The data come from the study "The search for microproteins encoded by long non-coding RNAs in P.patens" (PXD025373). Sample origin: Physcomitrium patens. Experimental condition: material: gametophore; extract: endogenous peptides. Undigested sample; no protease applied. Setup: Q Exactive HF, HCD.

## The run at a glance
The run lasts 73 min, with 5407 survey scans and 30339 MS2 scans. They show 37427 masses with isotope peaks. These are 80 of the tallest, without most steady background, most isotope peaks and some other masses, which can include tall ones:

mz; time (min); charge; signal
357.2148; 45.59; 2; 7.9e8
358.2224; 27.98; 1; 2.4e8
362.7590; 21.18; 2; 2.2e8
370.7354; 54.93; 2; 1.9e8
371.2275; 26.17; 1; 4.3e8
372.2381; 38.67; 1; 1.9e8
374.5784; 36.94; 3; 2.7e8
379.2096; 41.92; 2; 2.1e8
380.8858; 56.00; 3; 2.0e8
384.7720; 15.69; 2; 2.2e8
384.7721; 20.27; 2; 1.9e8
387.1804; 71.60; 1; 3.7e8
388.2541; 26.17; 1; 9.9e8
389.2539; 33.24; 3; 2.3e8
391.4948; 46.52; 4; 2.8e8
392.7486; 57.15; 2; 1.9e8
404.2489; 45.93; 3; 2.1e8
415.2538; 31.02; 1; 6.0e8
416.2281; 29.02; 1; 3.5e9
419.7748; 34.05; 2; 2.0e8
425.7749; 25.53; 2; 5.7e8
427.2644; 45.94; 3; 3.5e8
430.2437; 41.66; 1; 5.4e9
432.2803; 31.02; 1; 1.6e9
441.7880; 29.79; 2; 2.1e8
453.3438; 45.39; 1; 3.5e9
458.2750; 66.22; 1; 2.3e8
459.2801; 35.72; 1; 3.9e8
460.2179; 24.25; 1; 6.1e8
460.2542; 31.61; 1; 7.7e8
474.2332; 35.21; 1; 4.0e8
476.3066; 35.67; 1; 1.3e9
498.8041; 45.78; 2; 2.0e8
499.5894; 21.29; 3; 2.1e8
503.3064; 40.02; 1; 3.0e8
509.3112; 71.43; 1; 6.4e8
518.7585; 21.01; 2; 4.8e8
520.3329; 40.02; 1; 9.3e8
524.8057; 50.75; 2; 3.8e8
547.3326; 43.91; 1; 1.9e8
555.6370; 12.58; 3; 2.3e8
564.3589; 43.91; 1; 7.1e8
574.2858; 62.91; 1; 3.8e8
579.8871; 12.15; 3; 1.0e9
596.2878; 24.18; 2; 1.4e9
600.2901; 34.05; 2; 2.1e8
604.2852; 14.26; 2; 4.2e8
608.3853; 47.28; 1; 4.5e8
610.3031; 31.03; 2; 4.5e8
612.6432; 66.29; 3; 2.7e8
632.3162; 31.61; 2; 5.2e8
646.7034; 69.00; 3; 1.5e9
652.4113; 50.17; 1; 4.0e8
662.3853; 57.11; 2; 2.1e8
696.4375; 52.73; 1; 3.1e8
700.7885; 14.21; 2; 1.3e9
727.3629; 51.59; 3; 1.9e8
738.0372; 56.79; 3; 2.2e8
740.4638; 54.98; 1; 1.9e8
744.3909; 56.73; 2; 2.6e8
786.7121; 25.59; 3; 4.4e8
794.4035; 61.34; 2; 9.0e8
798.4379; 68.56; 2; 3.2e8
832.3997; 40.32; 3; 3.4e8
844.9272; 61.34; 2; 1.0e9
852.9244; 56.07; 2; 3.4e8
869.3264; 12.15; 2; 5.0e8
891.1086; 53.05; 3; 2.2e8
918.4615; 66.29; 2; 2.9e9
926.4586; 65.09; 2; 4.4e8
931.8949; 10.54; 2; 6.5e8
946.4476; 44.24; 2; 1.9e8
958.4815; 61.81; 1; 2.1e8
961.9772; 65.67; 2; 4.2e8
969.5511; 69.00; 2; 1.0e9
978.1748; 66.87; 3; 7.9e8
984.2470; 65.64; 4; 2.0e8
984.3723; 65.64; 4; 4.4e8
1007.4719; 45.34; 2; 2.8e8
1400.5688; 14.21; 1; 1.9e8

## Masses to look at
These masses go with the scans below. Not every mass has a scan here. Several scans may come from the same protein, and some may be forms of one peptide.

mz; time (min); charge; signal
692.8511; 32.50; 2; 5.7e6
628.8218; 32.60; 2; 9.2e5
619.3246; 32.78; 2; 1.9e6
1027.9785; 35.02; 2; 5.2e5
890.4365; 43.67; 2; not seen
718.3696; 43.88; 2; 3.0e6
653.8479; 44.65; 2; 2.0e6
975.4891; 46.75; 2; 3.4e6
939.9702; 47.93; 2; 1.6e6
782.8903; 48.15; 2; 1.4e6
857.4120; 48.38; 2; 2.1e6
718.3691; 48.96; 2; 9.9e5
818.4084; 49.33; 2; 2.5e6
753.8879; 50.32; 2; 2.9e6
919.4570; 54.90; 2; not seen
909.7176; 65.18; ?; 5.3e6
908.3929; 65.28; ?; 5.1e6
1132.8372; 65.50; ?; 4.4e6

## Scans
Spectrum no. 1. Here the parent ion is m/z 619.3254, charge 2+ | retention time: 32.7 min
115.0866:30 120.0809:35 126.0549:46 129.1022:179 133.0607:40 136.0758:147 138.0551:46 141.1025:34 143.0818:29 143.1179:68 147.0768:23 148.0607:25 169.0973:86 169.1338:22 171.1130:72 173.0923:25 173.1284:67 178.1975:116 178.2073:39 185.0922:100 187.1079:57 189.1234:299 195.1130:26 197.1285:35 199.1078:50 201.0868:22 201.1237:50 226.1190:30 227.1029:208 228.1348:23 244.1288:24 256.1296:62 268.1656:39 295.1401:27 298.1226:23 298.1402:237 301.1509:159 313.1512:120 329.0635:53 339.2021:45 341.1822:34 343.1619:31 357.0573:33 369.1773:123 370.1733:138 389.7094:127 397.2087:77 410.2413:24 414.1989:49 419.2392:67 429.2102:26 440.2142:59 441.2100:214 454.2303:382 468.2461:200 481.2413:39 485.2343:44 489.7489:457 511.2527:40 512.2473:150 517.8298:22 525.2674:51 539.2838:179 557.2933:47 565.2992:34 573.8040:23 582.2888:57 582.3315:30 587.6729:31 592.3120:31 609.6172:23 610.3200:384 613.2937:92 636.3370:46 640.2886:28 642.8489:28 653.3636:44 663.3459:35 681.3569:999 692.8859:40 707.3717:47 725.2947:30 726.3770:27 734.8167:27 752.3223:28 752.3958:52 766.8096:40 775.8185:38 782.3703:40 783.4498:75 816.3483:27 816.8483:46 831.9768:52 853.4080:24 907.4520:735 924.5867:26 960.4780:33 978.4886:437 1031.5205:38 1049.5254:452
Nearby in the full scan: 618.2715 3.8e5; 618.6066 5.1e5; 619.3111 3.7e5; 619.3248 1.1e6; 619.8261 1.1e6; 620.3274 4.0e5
What each peak is:
189.1234	y2 +VA
557.2933	y6
169.0973	b2 +AP
268.1656	b3 +V
339.2021	b4 +A
468.2461	b5 +E
539.2838	b6 +A
610.3200	b7 +A
681.3569	b8 +A
907.4520	b10 +PE
978.4886	b11 +A
1049.5254	b12 +A
171.1130	y2-H2O
752.3958	y9-H2O
592.3120	b7-H2O
663.3459	b8-H2O
960.4780	b11-H2O
1031.5205	b12-H2O
141.1025	a2
653.3636	a8
115.0866	internal AA-CO
143.0818	internal AA
169.1338	internal PV-CO
173.0923	internal AE-CO
197.1285	internal PV
199.1078	internal PE-CO
201.0868	internal AE
227.1029	internal PE
298.1402	internal APE
343.1619	internal AEAA
369.1773	internal AAPE
397.2087	internal PVAE
Sequence: APVAEAAAPEAAVA
Reliability: good

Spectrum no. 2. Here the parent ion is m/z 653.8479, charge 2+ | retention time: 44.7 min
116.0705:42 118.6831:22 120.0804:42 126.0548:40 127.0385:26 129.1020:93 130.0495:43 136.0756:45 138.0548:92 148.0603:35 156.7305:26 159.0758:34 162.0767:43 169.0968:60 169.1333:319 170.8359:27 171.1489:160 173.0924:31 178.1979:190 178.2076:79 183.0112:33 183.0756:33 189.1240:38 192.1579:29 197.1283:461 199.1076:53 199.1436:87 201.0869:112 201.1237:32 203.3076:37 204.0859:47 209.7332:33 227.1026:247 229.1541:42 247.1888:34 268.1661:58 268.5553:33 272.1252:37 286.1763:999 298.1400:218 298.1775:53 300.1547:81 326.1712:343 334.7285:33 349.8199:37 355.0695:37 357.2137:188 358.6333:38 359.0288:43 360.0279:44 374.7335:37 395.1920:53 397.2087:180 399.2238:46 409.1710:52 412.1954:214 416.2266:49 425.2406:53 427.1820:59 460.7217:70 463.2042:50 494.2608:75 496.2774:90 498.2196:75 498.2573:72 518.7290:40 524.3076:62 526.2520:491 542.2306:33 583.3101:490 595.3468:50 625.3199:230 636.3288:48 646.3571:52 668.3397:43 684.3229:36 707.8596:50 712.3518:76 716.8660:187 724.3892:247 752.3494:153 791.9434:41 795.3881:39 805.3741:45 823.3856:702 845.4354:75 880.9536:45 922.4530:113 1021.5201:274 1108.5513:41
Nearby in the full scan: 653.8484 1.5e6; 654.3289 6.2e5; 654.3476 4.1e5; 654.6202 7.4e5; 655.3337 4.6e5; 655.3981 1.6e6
What each peak is:
189.1240	y2 +VA
286.1763	y3 +P
357.2137	y4 +A
583.3101	y6 +PE
712.3518	y7 +E
1108.5513	y11
199.1436	b2 +VV
425.2406	b4 +PE
524.3076	b5 +V
595.3468	b6 +A
724.3892	b7 +E
1021.5201	b10 +PEA
268.1661	y3-H2O
171.1489	a2
298.1400	internal AEP
300.1547	internal EVA
326.1712	internal VPE
395.1920	internal PEAP
397.2087	internal PEVA
427.1820	internal AEPE
494.2608	internal PEAPV
526.2520	internal PEVAE
Sequence: VVPEVAEPEAPVA
Reliability: firm

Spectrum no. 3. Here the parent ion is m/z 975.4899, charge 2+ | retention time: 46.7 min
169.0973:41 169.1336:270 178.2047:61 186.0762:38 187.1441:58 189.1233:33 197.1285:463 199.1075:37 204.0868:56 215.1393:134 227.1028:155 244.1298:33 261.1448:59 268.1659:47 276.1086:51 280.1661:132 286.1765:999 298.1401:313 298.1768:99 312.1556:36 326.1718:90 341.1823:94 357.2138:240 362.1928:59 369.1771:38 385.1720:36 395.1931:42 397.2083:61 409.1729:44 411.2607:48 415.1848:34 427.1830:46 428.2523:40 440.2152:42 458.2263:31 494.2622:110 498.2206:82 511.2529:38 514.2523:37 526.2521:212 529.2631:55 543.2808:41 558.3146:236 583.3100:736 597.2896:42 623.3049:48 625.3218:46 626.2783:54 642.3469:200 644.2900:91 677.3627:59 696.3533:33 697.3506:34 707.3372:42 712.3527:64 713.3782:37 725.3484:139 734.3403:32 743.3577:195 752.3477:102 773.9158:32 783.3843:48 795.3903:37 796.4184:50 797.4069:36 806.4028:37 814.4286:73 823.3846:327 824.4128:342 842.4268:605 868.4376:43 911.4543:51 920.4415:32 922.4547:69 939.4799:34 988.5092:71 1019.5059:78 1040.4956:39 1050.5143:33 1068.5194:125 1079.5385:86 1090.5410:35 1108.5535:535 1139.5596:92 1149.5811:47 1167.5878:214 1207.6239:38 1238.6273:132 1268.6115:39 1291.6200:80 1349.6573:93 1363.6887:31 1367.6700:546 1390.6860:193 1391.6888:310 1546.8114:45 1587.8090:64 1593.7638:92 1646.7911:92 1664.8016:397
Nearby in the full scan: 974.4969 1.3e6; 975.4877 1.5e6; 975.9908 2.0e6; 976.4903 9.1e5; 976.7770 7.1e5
Compared with scan 2, the neutral mass is about 643.28 Da heavier. The peaks in common include that scan's y2, y3, y4, y6, y7 and y11. Shifted by that mass: that scan's b2 to 842.4268 (b8 here), b4 to 1068.5194 (b10 here), b5 to 1167.5878 (b11 here), b6 to 1238.6273 (b12 here), b7 to 1367.6700 (b13 here).
What each peak is:
189.1233	y2 +VA
286.1765	y3 +P
357.2138	y4 +A
583.3100	y6 +PE
712.3527	y7 +E
783.3843	y8 +A
1108.5535	y11 +PEV
1207.6239	y12 +V
458.2263	b4
529.2631	b5 +A
644.2900	b6 +D
743.3577	b7 +V
842.4268	b8 +V
939.4799	b9 +P
1068.5194	b10 +E
1167.5878	b11 +V
1238.6273	b12 +A
1367.6700	b13 +E
1593.7638	b15 +PE
1664.8016	b16 +A
268.1659	y3-H2O
1090.5410	y11-H2O
312.1556	b3-NH3
440.2152	b4-H2O
511.2529	b5-H2O
626.2783	b6-H2O
725.3484	b7-H2O
824.4128	b8-H2O
922.4547	b9-NH3
1050.5143	b10-H2O
526.2521	b10-NH3^2
1149.5811	b11-H2O
1349.6573	b13-H2O
1646.7911	b16-H2O
814.4286	a8
169.0973	internal AP
169.1336	internal VP-CO
197.1285	internal VP
199.1075	internal PE-CO
227.1028	internal PE
298.1401	internal AEP
326.1718	internal VPE
395.1931	internal PEAP
397.2083	internal PEVA
415.1848	internal EADV
427.1830	internal AEPE
494.2622	internal PEAPV
623.3049	internal PEVAEP
Sequence: EAKEADVVPEVAEPEAPVA
Reliability: firm

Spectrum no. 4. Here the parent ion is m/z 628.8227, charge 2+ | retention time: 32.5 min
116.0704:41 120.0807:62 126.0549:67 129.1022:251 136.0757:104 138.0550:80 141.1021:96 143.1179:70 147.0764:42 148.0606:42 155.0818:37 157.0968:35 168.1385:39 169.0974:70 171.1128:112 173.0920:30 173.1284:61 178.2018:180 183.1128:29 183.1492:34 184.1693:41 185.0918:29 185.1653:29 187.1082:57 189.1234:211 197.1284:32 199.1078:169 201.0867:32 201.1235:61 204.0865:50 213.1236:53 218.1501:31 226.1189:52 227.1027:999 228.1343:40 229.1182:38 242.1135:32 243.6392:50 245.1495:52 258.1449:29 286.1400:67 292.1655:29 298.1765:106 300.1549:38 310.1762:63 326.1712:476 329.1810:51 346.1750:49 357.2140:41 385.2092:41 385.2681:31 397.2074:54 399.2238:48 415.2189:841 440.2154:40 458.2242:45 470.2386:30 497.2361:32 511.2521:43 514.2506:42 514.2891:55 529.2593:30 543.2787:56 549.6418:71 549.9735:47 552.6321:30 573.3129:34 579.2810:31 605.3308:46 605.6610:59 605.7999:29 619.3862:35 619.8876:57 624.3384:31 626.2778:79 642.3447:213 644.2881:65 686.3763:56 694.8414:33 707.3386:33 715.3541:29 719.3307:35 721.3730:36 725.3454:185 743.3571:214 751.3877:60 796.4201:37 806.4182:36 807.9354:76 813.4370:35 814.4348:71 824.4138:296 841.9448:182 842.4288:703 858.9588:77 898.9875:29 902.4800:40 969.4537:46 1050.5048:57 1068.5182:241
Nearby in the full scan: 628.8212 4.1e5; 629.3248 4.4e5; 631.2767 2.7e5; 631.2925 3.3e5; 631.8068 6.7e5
Against scan 3, the neutral mass is about 693.33 Da lighter. Shared peaks include that scan's b4, b5, b6, b7, b8, b10 and y2. Moved by the same mass: scan 3's y11 to 415.2189 (y4 here), y12 to 514.2891 (y5 here).
What each peak is:
189.1234	y2 +VA
415.2189	y4 +PE
514.2891	y5 +V
201.0867	b2 +EA
329.1810	b3 +K
458.2242	b4 +E
529.2593	b5 +A
644.2881	b6 +D
743.3571	b7 +V
842.4288	b8 +V
470.2386	b9^2 +P
1068.5182	b10 +E
171.1128	y2-H2O
300.1549	y3-H2O
397.2074	y4-H2O
440.2154	b4-H2O
511.2521	b5-H2O
626.2778	b6-H2O
725.3454	b7-H2O
824.4138	b8-H2O
1050.5048	b10-H2O
173.0920	a2
814.4348	a8
286.1400	internal ADV
326.1712	internal VPE
385.2092	internal ADVV
Sequence: EAKEADVVPEVA
Reliability: firm

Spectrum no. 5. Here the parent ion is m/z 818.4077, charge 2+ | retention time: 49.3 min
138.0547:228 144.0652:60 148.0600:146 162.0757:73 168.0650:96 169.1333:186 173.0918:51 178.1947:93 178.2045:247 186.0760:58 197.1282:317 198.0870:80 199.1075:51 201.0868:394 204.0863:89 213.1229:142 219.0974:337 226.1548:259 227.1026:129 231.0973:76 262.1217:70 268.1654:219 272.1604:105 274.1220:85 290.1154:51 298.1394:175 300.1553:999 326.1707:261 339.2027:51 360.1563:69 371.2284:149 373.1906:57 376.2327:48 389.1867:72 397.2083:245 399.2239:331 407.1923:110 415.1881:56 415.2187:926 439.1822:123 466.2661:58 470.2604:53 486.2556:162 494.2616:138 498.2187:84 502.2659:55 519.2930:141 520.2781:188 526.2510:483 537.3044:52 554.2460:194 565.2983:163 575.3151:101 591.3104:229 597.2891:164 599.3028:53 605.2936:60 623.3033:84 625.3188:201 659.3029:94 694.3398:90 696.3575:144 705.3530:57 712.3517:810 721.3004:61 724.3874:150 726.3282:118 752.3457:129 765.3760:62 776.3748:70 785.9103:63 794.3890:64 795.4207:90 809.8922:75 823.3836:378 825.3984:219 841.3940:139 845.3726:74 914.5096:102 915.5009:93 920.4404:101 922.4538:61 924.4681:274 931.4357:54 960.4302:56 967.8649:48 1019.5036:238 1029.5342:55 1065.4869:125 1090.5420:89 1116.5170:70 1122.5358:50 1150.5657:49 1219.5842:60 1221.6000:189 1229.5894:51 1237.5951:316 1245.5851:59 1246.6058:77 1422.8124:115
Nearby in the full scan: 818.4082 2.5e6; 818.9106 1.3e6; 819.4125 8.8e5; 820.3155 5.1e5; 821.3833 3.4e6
What each peak is:
148.0600	y1 +E
219.0974	y2 +A
415.2187	y4 +PV
486.2556	y5 +A
712.3517	y7 +PE
841.3940	y8 +E
1237.5951	y12
201.0868	b2 +AE
300.1553	b3 +V
399.2239	b4 +V
625.3188	b6 +PE
724.3874	b7 +V
795.4207	b8 +A
924.4681	b9 +E
1150.5657	b11 +PE
1221.6000	b12 +A
397.2083	y4-H2O
597.2891	y6-H2O
694.3398	y7-H2O
823.3836	y8-H2O
1122.5358	y11-H2O
1219.5842	y12-H2O
173.0918	a2
272.1604	a3
371.2284	a4
809.8922	parent-NH3^2
169.1333	internal VP-CO
197.1282	internal VP
199.1075	internal PE-CO
227.1026	internal PE
268.1654	internal APV
298.1394	internal AEP
326.1707	internal VPE
339.2027	internal APVA
494.2616	internal PEAPV
526.2510	internal PEVAE
565.2983	internal PEAPVA
623.3033	internal PEVAEP
Sequence: AEVVPEVAEPEAPVAE
Reliability: firm

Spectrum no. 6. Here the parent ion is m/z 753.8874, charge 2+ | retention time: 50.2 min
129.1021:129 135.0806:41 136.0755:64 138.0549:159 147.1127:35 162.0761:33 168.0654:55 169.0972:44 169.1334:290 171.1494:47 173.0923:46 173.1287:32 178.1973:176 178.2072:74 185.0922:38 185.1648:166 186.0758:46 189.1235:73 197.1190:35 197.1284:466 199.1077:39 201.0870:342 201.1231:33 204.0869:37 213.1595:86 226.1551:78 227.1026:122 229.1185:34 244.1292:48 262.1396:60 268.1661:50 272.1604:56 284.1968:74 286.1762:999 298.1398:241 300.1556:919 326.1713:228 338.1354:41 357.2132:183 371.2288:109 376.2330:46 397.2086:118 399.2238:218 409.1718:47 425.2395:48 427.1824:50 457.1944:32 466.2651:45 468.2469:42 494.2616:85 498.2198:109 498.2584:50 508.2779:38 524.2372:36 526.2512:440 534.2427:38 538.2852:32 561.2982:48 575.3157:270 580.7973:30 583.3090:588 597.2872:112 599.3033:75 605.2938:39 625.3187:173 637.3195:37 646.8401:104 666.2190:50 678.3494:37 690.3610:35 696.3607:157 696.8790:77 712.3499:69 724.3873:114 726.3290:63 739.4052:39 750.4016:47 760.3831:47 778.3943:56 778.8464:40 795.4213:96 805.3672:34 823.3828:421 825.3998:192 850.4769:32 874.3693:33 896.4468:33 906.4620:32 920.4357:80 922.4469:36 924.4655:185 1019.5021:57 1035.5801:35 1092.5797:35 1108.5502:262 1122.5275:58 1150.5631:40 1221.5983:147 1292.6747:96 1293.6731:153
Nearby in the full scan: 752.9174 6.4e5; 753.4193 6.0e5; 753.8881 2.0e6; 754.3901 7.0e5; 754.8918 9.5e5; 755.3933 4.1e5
Against scan 5, this peptide measures about 129.04 Da lighter. Recurring here: that scan's b3, b4, b6, b7, b8, b9, b11 and b12. Moved by the same mass: scan 5's y4 to 286.1762 (y3 here), y5 to 357.2132 (y4 here), y7 to 583.3090 (y6 here), y8 to 712.3499 (y7 here), y12 to 1108.5502 (y11 here).
What each peak is:
189.1235	y2 +VA
286.1762	y3 +P
357.2132	y4 +A
583.3090	y6 +PE
712.3499	y7 +E
1108.5502	y11
201.0870	b2 +AE
300.1556	b3 +V
399.2238	b4 +V
625.3187	b6 +PE
724.3873	b7 +V
795.4213	b8 +A
924.4655	b9 +E
1150.5631	b11 +PE
1221.5983	b12 +A
268.1661	y3-H2O
468.2469	y5-H2O
906.4620	b9-H2O
173.0923	a2
272.1604	a3
371.2288	a4
298.1398	internal AEP
326.1713	internal VPE
397.2086	internal PEVA
425.2395	internal EVVP
427.1824	internal AEPE
494.2616	internal PEAPV
526.2512	internal PEVAE
Sequence: AEVVPEVAEPEAPVA
Reliability: firm

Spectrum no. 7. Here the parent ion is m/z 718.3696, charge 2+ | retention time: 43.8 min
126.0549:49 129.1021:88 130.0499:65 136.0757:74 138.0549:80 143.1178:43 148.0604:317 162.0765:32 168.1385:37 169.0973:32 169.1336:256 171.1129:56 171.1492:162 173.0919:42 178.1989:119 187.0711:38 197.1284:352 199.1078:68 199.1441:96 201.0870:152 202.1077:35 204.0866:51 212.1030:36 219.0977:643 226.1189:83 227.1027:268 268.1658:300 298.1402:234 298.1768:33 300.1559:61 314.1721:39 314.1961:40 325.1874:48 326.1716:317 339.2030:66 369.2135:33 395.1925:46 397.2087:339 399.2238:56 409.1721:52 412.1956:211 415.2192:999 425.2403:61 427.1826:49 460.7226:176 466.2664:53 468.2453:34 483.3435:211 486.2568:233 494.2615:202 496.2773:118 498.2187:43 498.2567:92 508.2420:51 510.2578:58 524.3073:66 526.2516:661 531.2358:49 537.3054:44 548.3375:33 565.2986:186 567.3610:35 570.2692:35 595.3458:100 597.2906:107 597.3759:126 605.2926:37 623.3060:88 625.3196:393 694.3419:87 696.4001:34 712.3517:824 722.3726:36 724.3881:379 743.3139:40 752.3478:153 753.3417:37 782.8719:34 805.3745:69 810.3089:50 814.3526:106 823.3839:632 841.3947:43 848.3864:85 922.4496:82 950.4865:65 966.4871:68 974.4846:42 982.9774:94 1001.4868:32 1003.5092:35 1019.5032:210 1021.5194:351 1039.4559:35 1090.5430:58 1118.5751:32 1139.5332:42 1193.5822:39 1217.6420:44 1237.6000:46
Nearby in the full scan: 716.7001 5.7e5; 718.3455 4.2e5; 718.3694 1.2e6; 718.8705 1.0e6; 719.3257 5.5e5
Compared with scan 2, the neutral mass is about 129.04 Da heavier. Shared peaks include that scan's b2, b4, b5, b6, b7 and b10. Moved by the same mass: scan 2's y3 to 415.2192 (y4 here), y4 to 486.2568 (y5 here), y6 to 712.3517 (y7 here), y7 to 841.3947 (y8 here), y11 to 1237.6000 (y12 here).
What each peak is:
148.0604	y1 +E
219.0977	y2 +A
415.2192	y4 +PV
486.2568	y5 +A
712.3517	y7 +PE
841.3947	y8 +E
1237.6000	y12
199.1441	b2 +VV
425.2403	b4 +PE
524.3073	b5 +V
595.3458	b6 +A
724.3881	b7 +E
950.4865	b9 +PE
1021.5194	b10 +A
1118.5751	b11 +P
1217.6420	b12 +V
130.0499	y1-H2O
201.0870	y2-H2O
300.1559	y3-H2O
397.2087	y4-H2O
468.2453	y5-H2O
597.2906	y6-H2O
694.3419	y7-H2O
823.3839	y8-H2O
1003.5092	b10-H2O
171.1492	a2
143.1178	internal VA-CO
169.0973	internal AP
169.1336	internal VP-CO
171.1129	internal VA
197.1284	internal VP
199.1078	internal PE-CO
227.1027	internal PE
268.1658	internal APV
298.1402	internal AEP
326.1716	internal VPE
339.2030	internal APVA
395.1925	internal PEAP
427.1826	internal AEPE
494.2615	internal PEAPV
526.2516	internal PEVAE
565.2986	internal PEAPVA
623.3060	internal PEVAEP
Sequence: VVPEVAEPEAPVAE
Reliability: firm

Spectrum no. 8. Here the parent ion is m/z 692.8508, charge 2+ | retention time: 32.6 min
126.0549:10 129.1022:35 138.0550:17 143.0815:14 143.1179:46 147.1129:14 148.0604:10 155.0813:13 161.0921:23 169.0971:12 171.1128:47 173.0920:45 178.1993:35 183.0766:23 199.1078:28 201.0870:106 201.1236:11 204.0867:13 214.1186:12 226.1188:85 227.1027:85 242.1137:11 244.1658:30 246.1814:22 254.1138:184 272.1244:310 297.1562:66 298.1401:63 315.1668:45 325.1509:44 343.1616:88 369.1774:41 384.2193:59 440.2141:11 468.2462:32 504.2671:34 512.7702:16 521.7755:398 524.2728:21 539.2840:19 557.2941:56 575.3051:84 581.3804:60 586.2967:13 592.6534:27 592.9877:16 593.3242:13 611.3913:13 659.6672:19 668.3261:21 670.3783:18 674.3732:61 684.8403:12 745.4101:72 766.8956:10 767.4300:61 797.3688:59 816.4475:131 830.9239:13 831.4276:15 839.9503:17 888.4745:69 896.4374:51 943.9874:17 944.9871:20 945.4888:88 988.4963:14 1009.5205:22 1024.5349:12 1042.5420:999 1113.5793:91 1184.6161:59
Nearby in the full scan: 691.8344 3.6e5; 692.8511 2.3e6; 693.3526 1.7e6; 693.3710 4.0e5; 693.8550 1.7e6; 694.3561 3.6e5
What each peak is:
147.1129	y1 +K
246.1814	y2 +V
504.2671	y4 +EE
575.3051	y5 +A
674.3732	y6 +V
745.4101	y7 +A
816.4475	y8 +A
945.4888	y9 +E
1042.5420	y10 +P
521.7755	y10^2
1113.5793	y11 +A
557.2941	y11^2
1184.6161	y12 +A
201.0870	b2 +EA
272.1244	b3 +A
343.1616	b4 +A
440.2141	b5 +P
129.1022	y1-H2O
1024.5349	y10-H2O
512.7702	y10-H2O^2
183.0766	b2-H2O
254.1138	b3-H2O
325.1509	b4-H2O
173.0920	a2
315.1668	a4
143.0815	internal AA
143.1179	internal AV-CO
169.0971	internal AP
171.1128	internal AV
199.1078	internal PE-CO
214.1186	internal AAA
227.1027	internal PE
298.1401	internal APE
369.1774	internal AAPE
468.2462	internal PEAAV
539.2840	internal PEAAVA
Sequence: EAAAPEAAVAEEVK
Reliability: firm

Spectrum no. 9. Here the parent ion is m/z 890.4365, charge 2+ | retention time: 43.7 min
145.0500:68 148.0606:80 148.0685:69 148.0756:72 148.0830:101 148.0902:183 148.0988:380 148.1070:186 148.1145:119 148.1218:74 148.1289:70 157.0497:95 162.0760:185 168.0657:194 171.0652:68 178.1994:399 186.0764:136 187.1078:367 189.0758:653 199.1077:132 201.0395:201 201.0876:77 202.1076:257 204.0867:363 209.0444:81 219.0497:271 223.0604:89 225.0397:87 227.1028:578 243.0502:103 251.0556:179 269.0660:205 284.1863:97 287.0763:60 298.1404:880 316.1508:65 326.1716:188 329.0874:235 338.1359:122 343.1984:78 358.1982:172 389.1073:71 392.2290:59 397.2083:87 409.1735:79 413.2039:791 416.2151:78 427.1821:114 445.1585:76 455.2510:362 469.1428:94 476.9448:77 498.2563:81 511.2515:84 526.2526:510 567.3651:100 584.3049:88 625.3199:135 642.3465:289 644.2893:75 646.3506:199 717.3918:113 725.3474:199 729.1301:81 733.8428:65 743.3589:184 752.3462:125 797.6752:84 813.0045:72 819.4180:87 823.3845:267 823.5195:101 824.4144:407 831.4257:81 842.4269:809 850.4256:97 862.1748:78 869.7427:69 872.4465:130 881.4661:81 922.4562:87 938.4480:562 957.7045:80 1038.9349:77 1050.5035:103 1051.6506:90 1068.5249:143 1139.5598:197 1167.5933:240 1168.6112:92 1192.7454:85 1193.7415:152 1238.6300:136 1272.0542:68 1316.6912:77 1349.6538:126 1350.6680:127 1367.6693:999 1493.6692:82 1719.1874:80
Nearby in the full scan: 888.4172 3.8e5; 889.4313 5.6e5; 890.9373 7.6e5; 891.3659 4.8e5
Compared with scan 3, the neutral mass is about 170.11 Da lighter. Recurring here: that scan's b6, b7, b8, b10, b11, b12 and b13. Moved by the same mass: that scan's y4 to 187.1078 (y2 here), y6 to 413.2039 (y4 here), y11 to 938.4480 (y9 here).
What each peak is:
187.1078	y2 +AP
316.1508	y3 +E
413.2039	y4 +P
938.4480	y9
201.0876	b2 +EA
644.2893	b6
743.3589	b7 +V
842.4269	b8 +V
1068.5249	b10 +PE
1167.5933	b11 +V
584.3049	b11^2
1238.6300	b12 +A
1367.6693	b13 +E
298.1404	y3-H2O
823.3845	y8-H2O
511.2515	b5-H2O
725.3474	b7-H2O
824.4144	b8-H2O
922.4562	b9-NH3
1050.5035	b10-H2O
526.2526	b10-NH3^2
1349.6538	b13-H2O
199.1077	internal PE-CO
227.1028	internal PE
326.1716	internal VPE
397.2083	internal PEVA
427.1821	internal AEPE
1350.6680	b13-H2O iso1
Sequence: EAKEADVVPEVAEPEAP
Reliability: firm

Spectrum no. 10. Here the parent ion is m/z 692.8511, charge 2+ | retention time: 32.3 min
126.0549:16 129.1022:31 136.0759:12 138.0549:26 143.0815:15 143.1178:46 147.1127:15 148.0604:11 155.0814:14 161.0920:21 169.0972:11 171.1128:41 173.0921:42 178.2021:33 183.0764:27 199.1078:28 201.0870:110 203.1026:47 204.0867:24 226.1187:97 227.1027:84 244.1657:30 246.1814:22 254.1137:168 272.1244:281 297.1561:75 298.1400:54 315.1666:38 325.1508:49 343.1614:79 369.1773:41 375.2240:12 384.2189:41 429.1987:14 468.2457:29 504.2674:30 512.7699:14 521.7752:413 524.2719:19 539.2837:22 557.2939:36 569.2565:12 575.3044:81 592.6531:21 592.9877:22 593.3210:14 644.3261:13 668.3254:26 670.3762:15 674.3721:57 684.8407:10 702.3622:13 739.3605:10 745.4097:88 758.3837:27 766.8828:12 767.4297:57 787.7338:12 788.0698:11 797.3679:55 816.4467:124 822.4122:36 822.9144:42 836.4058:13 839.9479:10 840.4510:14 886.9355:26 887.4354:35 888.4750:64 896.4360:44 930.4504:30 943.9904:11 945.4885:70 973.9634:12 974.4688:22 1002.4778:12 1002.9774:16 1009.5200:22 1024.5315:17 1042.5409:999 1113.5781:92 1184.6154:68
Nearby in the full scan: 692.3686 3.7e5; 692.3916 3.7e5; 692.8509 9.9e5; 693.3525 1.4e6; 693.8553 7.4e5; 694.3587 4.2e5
Same precursor as scan 8 and at about the same time. Recurring here: scan 8's y7, y8, y9, y10, y10^2, y11, y11^2 and y12.
What each peak is:
147.1127	y1 +K
246.1814	y2 +V
375.2240	y3 +E
504.2674	y4 +E
575.3044	y5 +A
674.3721	y6 +V
745.4097	y7 +A
816.4467	y8 +A
945.4885	y9 +E
1042.5409	y10 +P
521.7752	y10^2
1113.5781	y11 +A
557.2939	y11^2
1184.6154	y12 +A
201.0870	b2 +EA
272.1244	b3 +A
343.1614	b4 +A
569.2565	b6 +PE
129.1022	y1-H2O
1024.5315	y10-H2O
512.7699	y10-H2O^2
183.0764	b2-H2O
254.1137	b3-H2O
325.1508	b4-H2O
173.0921	a2
315.1666	a4
143.0815	internal AA
143.1178	internal AV-CO
169.0972	internal AP
171.1128	internal AV
199.1078	internal PE-CO
227.1027	internal PE
298.1400	internal APE
369.1773	internal AAPE
429.1987	internal VAEE
468.2457	internal PEAAV
539.2837	internal PEAAVA
Sequence: EAAAPEAAVAEEVK
Reliability: firm

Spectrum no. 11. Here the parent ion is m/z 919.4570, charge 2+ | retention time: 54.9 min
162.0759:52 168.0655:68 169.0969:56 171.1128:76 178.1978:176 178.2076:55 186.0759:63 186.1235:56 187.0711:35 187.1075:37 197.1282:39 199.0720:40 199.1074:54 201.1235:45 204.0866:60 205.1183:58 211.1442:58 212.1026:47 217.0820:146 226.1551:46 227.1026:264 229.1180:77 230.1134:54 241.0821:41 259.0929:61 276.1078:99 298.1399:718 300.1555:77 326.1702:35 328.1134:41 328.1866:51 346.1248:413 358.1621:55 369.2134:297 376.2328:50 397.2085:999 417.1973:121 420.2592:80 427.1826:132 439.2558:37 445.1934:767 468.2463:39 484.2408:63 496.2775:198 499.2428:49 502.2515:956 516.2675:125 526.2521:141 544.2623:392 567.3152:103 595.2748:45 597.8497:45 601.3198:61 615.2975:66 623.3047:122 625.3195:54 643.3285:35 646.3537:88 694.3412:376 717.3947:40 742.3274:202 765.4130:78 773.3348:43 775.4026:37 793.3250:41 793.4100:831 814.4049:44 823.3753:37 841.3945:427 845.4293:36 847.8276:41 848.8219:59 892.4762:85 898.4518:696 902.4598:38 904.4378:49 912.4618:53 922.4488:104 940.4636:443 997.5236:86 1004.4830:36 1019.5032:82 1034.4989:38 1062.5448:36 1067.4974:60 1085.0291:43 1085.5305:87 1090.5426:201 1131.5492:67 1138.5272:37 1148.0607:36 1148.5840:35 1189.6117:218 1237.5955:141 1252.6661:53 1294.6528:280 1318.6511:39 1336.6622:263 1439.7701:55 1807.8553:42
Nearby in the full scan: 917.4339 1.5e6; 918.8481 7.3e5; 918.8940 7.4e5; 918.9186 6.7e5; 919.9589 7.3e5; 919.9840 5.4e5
What each peak is:
205.1183	y2 +VS
502.2515	y5 +PEA
601.3198	y6 +V
898.4518	y9 +PEA
997.5236	y10 +V
1294.6528	y13 +PEA
217.0820	b2 +SE
346.1248	b3 +E
445.1934	b4 +V
544.2623	b5 +V
841.3945	b8 +PEA
940.4636	b9 +V
1237.5955	b12 +PEA
1336.6622	b13 +V
187.1075	y2-H2O
484.2408	y5-H2O
199.0720	b2-H2O
328.1134	b3-H2O
427.1826	b4-H2O
526.2521	b5-H2O
623.3047	b6-H2O
922.4488	b9-H2O
1019.5032	b10-H2O
1318.6511	b13-H2O
417.1973	a4
516.2675	a5
912.4618	a9
171.1128	internal AV
197.1282	internal VP
199.1074	internal PE-CO
201.1235	internal EV-CO
227.1026	internal PE
229.1180	internal EV
241.0821	internal EE-H2O
259.0929	internal EE
298.1399	internal PEA
300.1555	internal EAV
326.1702	internal VPE
328.1866	internal EVV
358.1621	internal EEV
397.2085	internal VPEA
Sequence: SEEVVPEAVPEAVPEAVS
Reliability: firm

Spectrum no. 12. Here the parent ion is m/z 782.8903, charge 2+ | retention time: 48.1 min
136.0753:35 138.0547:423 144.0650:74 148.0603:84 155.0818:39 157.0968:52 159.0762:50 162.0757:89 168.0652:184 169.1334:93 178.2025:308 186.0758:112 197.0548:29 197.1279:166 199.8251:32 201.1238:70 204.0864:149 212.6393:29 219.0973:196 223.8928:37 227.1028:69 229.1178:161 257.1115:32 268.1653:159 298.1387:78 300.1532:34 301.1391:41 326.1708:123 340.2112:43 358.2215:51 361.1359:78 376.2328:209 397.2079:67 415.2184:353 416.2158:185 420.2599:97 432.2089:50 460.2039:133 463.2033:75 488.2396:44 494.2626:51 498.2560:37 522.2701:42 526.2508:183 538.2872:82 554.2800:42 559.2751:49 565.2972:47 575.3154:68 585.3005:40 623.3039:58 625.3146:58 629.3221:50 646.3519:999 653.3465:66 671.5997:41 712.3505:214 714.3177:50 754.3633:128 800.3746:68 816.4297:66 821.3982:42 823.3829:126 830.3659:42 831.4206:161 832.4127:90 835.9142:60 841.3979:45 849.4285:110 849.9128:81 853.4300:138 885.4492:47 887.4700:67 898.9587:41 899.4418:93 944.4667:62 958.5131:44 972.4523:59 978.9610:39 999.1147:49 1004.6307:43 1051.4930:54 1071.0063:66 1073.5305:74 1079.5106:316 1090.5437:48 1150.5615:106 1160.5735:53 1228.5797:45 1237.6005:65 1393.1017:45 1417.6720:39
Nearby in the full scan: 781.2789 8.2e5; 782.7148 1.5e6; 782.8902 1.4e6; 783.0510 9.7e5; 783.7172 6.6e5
Relative to scan 5, this peptide measures about 71.03 Da lighter. Shared peaks include scan 5's y1, y2, y4, y7, y8 and y12. Moved by the same mass: scan 5's b3 to 229.1178 (b2 here), b6 to 554.2800 (b5 here), b7 to 653.3465 (b6 here), b9 to 853.4300 (b8 here), b12 to 1150.5615 (b11 here).
What each peak is:
148.0603	y1 +E
219.0973	y2 +A
415.2184	y4 +PV
712.3505	y7 +PEA
841.3979	y8 +E
1237.6005	y12
229.1178	b2 +EV
554.2800	b5 +VPE
653.3465	b6 +V
853.4300	b8 +AE
1150.5615	b11 +PEA
300.1532	y3-H2O
397.2079	y4-H2O
823.3829	y8-H2O
201.1238	a2
268.1653	internal APV
298.1387	internal AEP
326.1708	internal VPE
494.2626	internal PEAPV
526.2508	internal PEVAE
565.2972	internal PEAPVA
623.3039	internal PEVAEP
Sequence: EVVPEVAEPEAPVAE
Reliability: firm

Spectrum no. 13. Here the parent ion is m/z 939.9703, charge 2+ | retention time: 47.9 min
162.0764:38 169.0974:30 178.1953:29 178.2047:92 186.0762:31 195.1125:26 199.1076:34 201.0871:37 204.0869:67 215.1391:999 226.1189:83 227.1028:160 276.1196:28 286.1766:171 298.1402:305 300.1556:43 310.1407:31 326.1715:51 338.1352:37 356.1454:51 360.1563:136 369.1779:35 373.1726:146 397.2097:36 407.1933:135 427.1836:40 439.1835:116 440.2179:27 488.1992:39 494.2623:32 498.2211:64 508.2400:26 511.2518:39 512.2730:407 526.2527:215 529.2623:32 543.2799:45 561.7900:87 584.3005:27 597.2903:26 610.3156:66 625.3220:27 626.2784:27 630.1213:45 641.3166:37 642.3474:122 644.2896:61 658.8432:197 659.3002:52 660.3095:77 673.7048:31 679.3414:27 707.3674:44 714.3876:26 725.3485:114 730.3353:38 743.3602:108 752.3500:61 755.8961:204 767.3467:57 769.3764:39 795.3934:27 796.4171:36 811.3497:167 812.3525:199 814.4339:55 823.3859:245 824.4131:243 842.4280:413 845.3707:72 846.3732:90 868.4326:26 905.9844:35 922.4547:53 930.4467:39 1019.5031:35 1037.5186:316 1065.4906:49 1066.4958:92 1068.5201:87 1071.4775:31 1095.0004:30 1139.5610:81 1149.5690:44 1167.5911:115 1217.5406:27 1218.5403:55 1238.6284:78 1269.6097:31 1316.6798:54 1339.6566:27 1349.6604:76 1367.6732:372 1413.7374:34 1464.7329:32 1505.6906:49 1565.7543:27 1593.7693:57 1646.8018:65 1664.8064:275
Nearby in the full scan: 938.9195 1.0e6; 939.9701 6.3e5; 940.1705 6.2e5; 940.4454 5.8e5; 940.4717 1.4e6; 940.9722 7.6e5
Compared with scan 3, the neutral mass is about 71.04 Da lighter. Shared peaks include that scan's b7, b8, b10, b11, b12, b13, b15 and b16. Shifted by that mass: that scan's y3 to 215.1391 (y2 here), y4 to 286.1766 (y3 here), y6 to 512.2730 (y5 here), y7 to 641.3166 (y6 here), y11 to 1037.5186 (y10 here).
What each peak is:
215.1391	y2 +PV
286.1766	y3 +A
512.2730	y5 +PE
641.3166	y6 +E
1037.5186	y10
201.0871	b2 +EA
529.2623	b5 +KEA
644.2896	b6 +D
743.3602	b7 +V
842.4280	b8 +V
1068.5201	b10 +PE
1167.5911	b11 +V
584.3005	b11^2
1238.6284	b12 +A
1367.6732	b13 +E
1464.7329	b14 +P
1593.7693	b15 +E
1664.8064	b16 +A
397.2097	y4-H2O
494.2623	y5-H2O
1019.5031	y10-H2O
440.2179	b4-H2O
511.2518	b5-H2O
626.2784	b6-H2O
725.3485	b7-H2O
824.4131	b8-H2O
922.4547	b9-NH3
526.2527	b10-NH3^2
1349.6604	b13-H2O
1646.8018	b16-H2O
814.4339	a8
169.0974	internal AP
199.1076	internal PE-CO
227.1028	internal PE
298.1402	internal AEP
300.1556	internal EVA
326.1715	internal VPE
338.1352	internal EPE-H2O
356.1454	internal EPE
427.1836	internal AEPE
Sequence: EAKEADVVPEVAEPEAPV
Reliability: firm

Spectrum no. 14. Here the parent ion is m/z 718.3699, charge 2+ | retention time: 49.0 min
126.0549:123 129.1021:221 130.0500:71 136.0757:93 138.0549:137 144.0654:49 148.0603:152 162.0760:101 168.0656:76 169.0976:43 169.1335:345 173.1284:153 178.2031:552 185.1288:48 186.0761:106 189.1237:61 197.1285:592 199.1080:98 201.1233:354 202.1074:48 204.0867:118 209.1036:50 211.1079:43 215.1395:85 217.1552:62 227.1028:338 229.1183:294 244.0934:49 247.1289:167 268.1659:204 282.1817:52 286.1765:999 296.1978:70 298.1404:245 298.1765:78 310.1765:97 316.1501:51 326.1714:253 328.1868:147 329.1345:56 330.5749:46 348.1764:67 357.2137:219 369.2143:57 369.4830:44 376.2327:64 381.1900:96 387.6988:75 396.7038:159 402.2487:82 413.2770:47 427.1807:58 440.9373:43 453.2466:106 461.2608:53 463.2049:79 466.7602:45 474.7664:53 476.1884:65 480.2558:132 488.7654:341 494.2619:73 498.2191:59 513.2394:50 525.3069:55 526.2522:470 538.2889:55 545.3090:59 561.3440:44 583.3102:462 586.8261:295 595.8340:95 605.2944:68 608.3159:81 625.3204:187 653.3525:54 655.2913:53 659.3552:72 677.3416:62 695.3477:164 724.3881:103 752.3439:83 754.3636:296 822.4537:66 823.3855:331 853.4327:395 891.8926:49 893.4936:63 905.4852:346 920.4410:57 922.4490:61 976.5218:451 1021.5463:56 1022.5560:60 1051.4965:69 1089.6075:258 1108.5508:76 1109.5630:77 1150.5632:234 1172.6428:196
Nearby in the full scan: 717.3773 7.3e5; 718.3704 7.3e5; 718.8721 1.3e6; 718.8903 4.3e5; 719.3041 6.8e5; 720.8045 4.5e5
Relative to scan 6, the neutral mass is about 71.03 Da lighter. Recurring here: scan 6's y2, y3, y4, y6 and y11. Moved by the same mass: that scan's b3 to 229.1183 (b2 here), b4 to 328.1868 (b3 here), b7 to 653.3525 (b6 here), b8 to 724.3881 (b7 here), b9 to 853.4327 (b8 here).
What each peak is:
189.1237	y2 +VA
286.1765	y3 +P
357.2137	y4 +A
583.3102	y6 +PE
1108.5508	y11
229.1183	b2 +EV
328.1868	b3 +V
653.3525	b6 +PEV
724.3881	b7 +A
853.4327	b8 +E
1150.5632	b11 +PEA
268.1659	y3-H2O
211.1079	b2-H2O
310.1765	b3-H2O
201.1233	a2
296.1978	internal VVP
298.1404	internal AEP
326.1714	internal VPE
427.1807	internal AEPE
494.2619	internal PEAPV
526.2522	internal PEVAE
1109.5630	y11 iso1
Sequence: EVVPEVAEPEAPVA
Reliability: firm
Probable second peptide in the scan: GSHVVQSPIAITVE (2+, m/z 718.89): y1 148.0603, y2 247.1289, y3 348.1764, b4 381.1900, y4 461.2608, b5 480.2558, b6 608.3159, b7 695.3477, b9 905.4852, b10 976.5218, b11 1089.6075

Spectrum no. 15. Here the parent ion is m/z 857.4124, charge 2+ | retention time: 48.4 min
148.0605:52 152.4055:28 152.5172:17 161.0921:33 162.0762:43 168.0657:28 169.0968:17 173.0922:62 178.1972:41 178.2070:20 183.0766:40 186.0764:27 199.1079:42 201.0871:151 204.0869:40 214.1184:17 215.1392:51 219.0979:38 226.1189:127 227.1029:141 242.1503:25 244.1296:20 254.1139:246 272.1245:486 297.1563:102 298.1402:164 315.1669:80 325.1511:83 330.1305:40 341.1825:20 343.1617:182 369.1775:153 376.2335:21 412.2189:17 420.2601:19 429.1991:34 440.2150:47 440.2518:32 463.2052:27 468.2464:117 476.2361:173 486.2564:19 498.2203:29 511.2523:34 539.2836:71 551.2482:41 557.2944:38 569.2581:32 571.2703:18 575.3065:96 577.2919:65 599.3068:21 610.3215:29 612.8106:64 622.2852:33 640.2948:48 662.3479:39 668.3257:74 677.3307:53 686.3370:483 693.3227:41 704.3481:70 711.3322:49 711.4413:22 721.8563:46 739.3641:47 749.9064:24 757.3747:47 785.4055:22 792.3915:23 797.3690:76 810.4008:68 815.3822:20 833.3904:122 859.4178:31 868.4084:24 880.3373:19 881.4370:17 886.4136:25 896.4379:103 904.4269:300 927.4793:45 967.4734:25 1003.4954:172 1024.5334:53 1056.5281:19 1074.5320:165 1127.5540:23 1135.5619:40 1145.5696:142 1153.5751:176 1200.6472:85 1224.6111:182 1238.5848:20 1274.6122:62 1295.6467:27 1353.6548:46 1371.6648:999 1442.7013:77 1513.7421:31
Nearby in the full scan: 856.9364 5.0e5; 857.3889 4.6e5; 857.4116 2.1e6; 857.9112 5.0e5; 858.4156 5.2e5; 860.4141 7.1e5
Against scan 10, the neutral mass is about 329.12 Da heavier. Recurring here: that scan's b2, b3, b4 and b6. Shifted by that mass: scan 10's y1 to 476.2361 (y4 here), y2 to 575.3065 (y5 here), y3 to 704.3481 (y6 here), y4 to 833.3904 (y7 here), y5 to 904.4269 (y8 here).
What each peak is:
148.0605	y1 +E
219.0979	y2 +A
476.2361	y4 +KE
575.3065	y5 +V
704.3481	y6 +E
833.3904	y7 +E
904.4269	y8 +A
1003.4954	y9 +V
1074.5320	y10 +A
1145.5696	y11 +A
1274.6122	y12 +E
1371.6648	y13 +P
686.3370	y13^2
1442.7013	y14 +A
721.8563	y14^2
1513.7421	y15 +A
757.3747	y15^2
201.0871	b2 +EA
272.1245	b3 +A
343.1617	b4 +A
440.2150	b5 +P
569.2581	b6 +E
640.2948	b7 +A
711.3322	b8 +A
810.4008	b9 +V
881.4370	b10 +A
1238.5848	b13 +EEV
330.1305	y3-H2O
557.2944	y5-H2O
815.3822	y7-H2O
886.4136	y8-H2O
1056.5281	y10-H2O
1127.5540	y11-H2O
1353.6548	y13-H2O
677.3307	y13-H2O^2
183.0766	b2-H2O
254.1139	b3-H2O
325.1511	b4-H2O
551.2482	b6-H2O
622.2852	b7-H2O
693.3227	b8-H2O
792.3915	b9-H2O
739.3641	b15-H2O^2
173.0922	a2
244.1296	a3
315.1669	a4
412.2189	a5
169.0968	internal AP
199.1079	internal PE-CO
214.1184	internal AAA
227.1029	internal PE
242.1503	internal AAV
298.1402	internal APE
369.1775	internal AAPE
429.1991	internal VAEE
468.2464	internal PEAAV
486.2564	internal EEVK
539.2836	internal PEAAVA
Sequence: EAAAPEAAVAEEVKEAE
Reliability: firm

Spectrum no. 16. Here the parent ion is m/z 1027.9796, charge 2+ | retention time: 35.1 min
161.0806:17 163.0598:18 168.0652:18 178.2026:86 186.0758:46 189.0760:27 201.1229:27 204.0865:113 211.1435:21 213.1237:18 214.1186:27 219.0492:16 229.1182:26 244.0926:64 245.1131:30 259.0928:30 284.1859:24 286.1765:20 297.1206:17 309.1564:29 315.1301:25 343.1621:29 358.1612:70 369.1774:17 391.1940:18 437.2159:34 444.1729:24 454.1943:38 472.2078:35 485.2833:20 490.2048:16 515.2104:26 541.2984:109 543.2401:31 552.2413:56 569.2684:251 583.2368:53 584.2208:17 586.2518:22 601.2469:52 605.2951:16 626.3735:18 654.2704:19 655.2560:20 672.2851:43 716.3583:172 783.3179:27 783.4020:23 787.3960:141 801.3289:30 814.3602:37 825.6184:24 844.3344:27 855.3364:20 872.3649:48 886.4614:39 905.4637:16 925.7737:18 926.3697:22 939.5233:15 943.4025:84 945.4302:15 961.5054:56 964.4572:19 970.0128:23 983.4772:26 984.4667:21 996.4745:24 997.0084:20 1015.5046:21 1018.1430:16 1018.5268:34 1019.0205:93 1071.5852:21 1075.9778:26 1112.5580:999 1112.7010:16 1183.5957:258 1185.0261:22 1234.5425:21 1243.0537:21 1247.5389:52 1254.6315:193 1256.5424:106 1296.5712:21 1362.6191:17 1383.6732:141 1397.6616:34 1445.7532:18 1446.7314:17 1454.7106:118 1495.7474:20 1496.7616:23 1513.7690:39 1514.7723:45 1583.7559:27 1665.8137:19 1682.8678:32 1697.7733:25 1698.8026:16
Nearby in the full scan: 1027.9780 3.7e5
What each peak is:
391.1940	y3 +ESR
716.3583	y6 +PEV
787.3960	y7 +A
886.4614	y8 +V
1015.5046	y9 +E
1112.5580	y10 +P
1183.5957	y11 +A
1254.6315	y12 +A
1383.6732	y13 +E
1454.7106	y14 +A
1583.7559	y15 +E
259.0928	b2 +EE
358.1612	b3 +V
472.2078	b4 +N
601.2469	b5 +E
672.2851	b6 +A
801.3289	b7 +E
872.3649	b8 +A
943.4025	b9 +A
454.1943	b4-H2O
583.2368	b5-H2O
584.2208	b5-NH3
654.2704	b6-H2O
655.2560	b6-NH3
783.3179	b7-H2O
855.3364	b8-NH3
926.3697	b9-NH3
201.1229	internal EV-CO
214.1186	internal VN
229.1182	internal EV
297.1206	internal NEA-H2O
315.1301	internal NEA
343.1621	internal EVN
369.1774	internal EAAP
444.1729	internal NEAE
Sequence: EEVNEAEAAPEVAPEVESR
Reliability: firm
Probable second peptide in the scan: DQKPDAKEAPKGFTPPTLN (2+, m/z 1027.53): b2 244.0926, y5 541.2984, b7 783.4020, b9 983.4772, y10 1071.5852, b14 1513.7690, y16 1682.8678

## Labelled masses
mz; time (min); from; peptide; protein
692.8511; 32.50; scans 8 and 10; EAAAPEAAVAEEVK; Uncharacterized protein (A0A2K1IQN4)
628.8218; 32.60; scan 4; EAKEADVVPEVA; a variant or close relative of Uncharacterized protein (A0A2K1IQN4)
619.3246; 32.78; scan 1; APVAEAAAPEAAVA; Uncharacterized protein (A0A2K1IQN4)
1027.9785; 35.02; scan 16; EEVNEAEAAPEVAPEVESR; a variant or close relative of Uncharacterized protein (A0A2K1IQN4)
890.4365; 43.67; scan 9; EAKEADVVPEVAEPEAP; a variant or close relative of Uncharacterized protein (A0A2K1IQN4)
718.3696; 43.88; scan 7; VVPEVAEPEAPVAE; Uncharacterized protein (A0A2K1IQN4)
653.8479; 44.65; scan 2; VVPEVAEPEAPVA; Uncharacterized protein (A0A2K1IQN4)
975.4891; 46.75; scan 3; EAKEADVVPEVAEPEAPVA; a variant or close relative of Uncharacterized protein (A0A2K1IQN4)
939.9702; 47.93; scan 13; EAKEADVVPEVAEPEAPV; a variant or close relative of Uncharacterized protein (A0A2K1IQN4)
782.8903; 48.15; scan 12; EVVPEVAEPEAPVAE; Uncharacterized protein (A0A2K1IQN4)
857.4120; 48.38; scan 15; EAAAPEAAVAEEVKEAE; Uncharacterized protein (A0A2K1IQN4)
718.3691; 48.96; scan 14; EVVPEVAEPEAPVA; Uncharacterized protein (A0A2K1IQN4)
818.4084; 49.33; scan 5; AEVVPEVAEPEAPVAE; Uncharacterized protein (A0A2K1IQN4)
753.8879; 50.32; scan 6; AEVVPEVAEPEAPVA; Uncharacterized protein (A0A2K1IQN4)
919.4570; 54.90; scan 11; SEEVVPEAVPEAVPEAVS; a variant or close relative of Uncharacterized protein (A0A2K1IQN4)
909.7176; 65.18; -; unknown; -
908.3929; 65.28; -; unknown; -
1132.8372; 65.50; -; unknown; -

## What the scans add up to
- Scans 1, 2, 3, 4, 5, 6, 7, 8, 9, 10, 11, 12, 13, 14, 15 and 16: 15 peptides of Uncharacterized protein (PHYPA_025712, A0A2K1IQN4) or of its close relatives.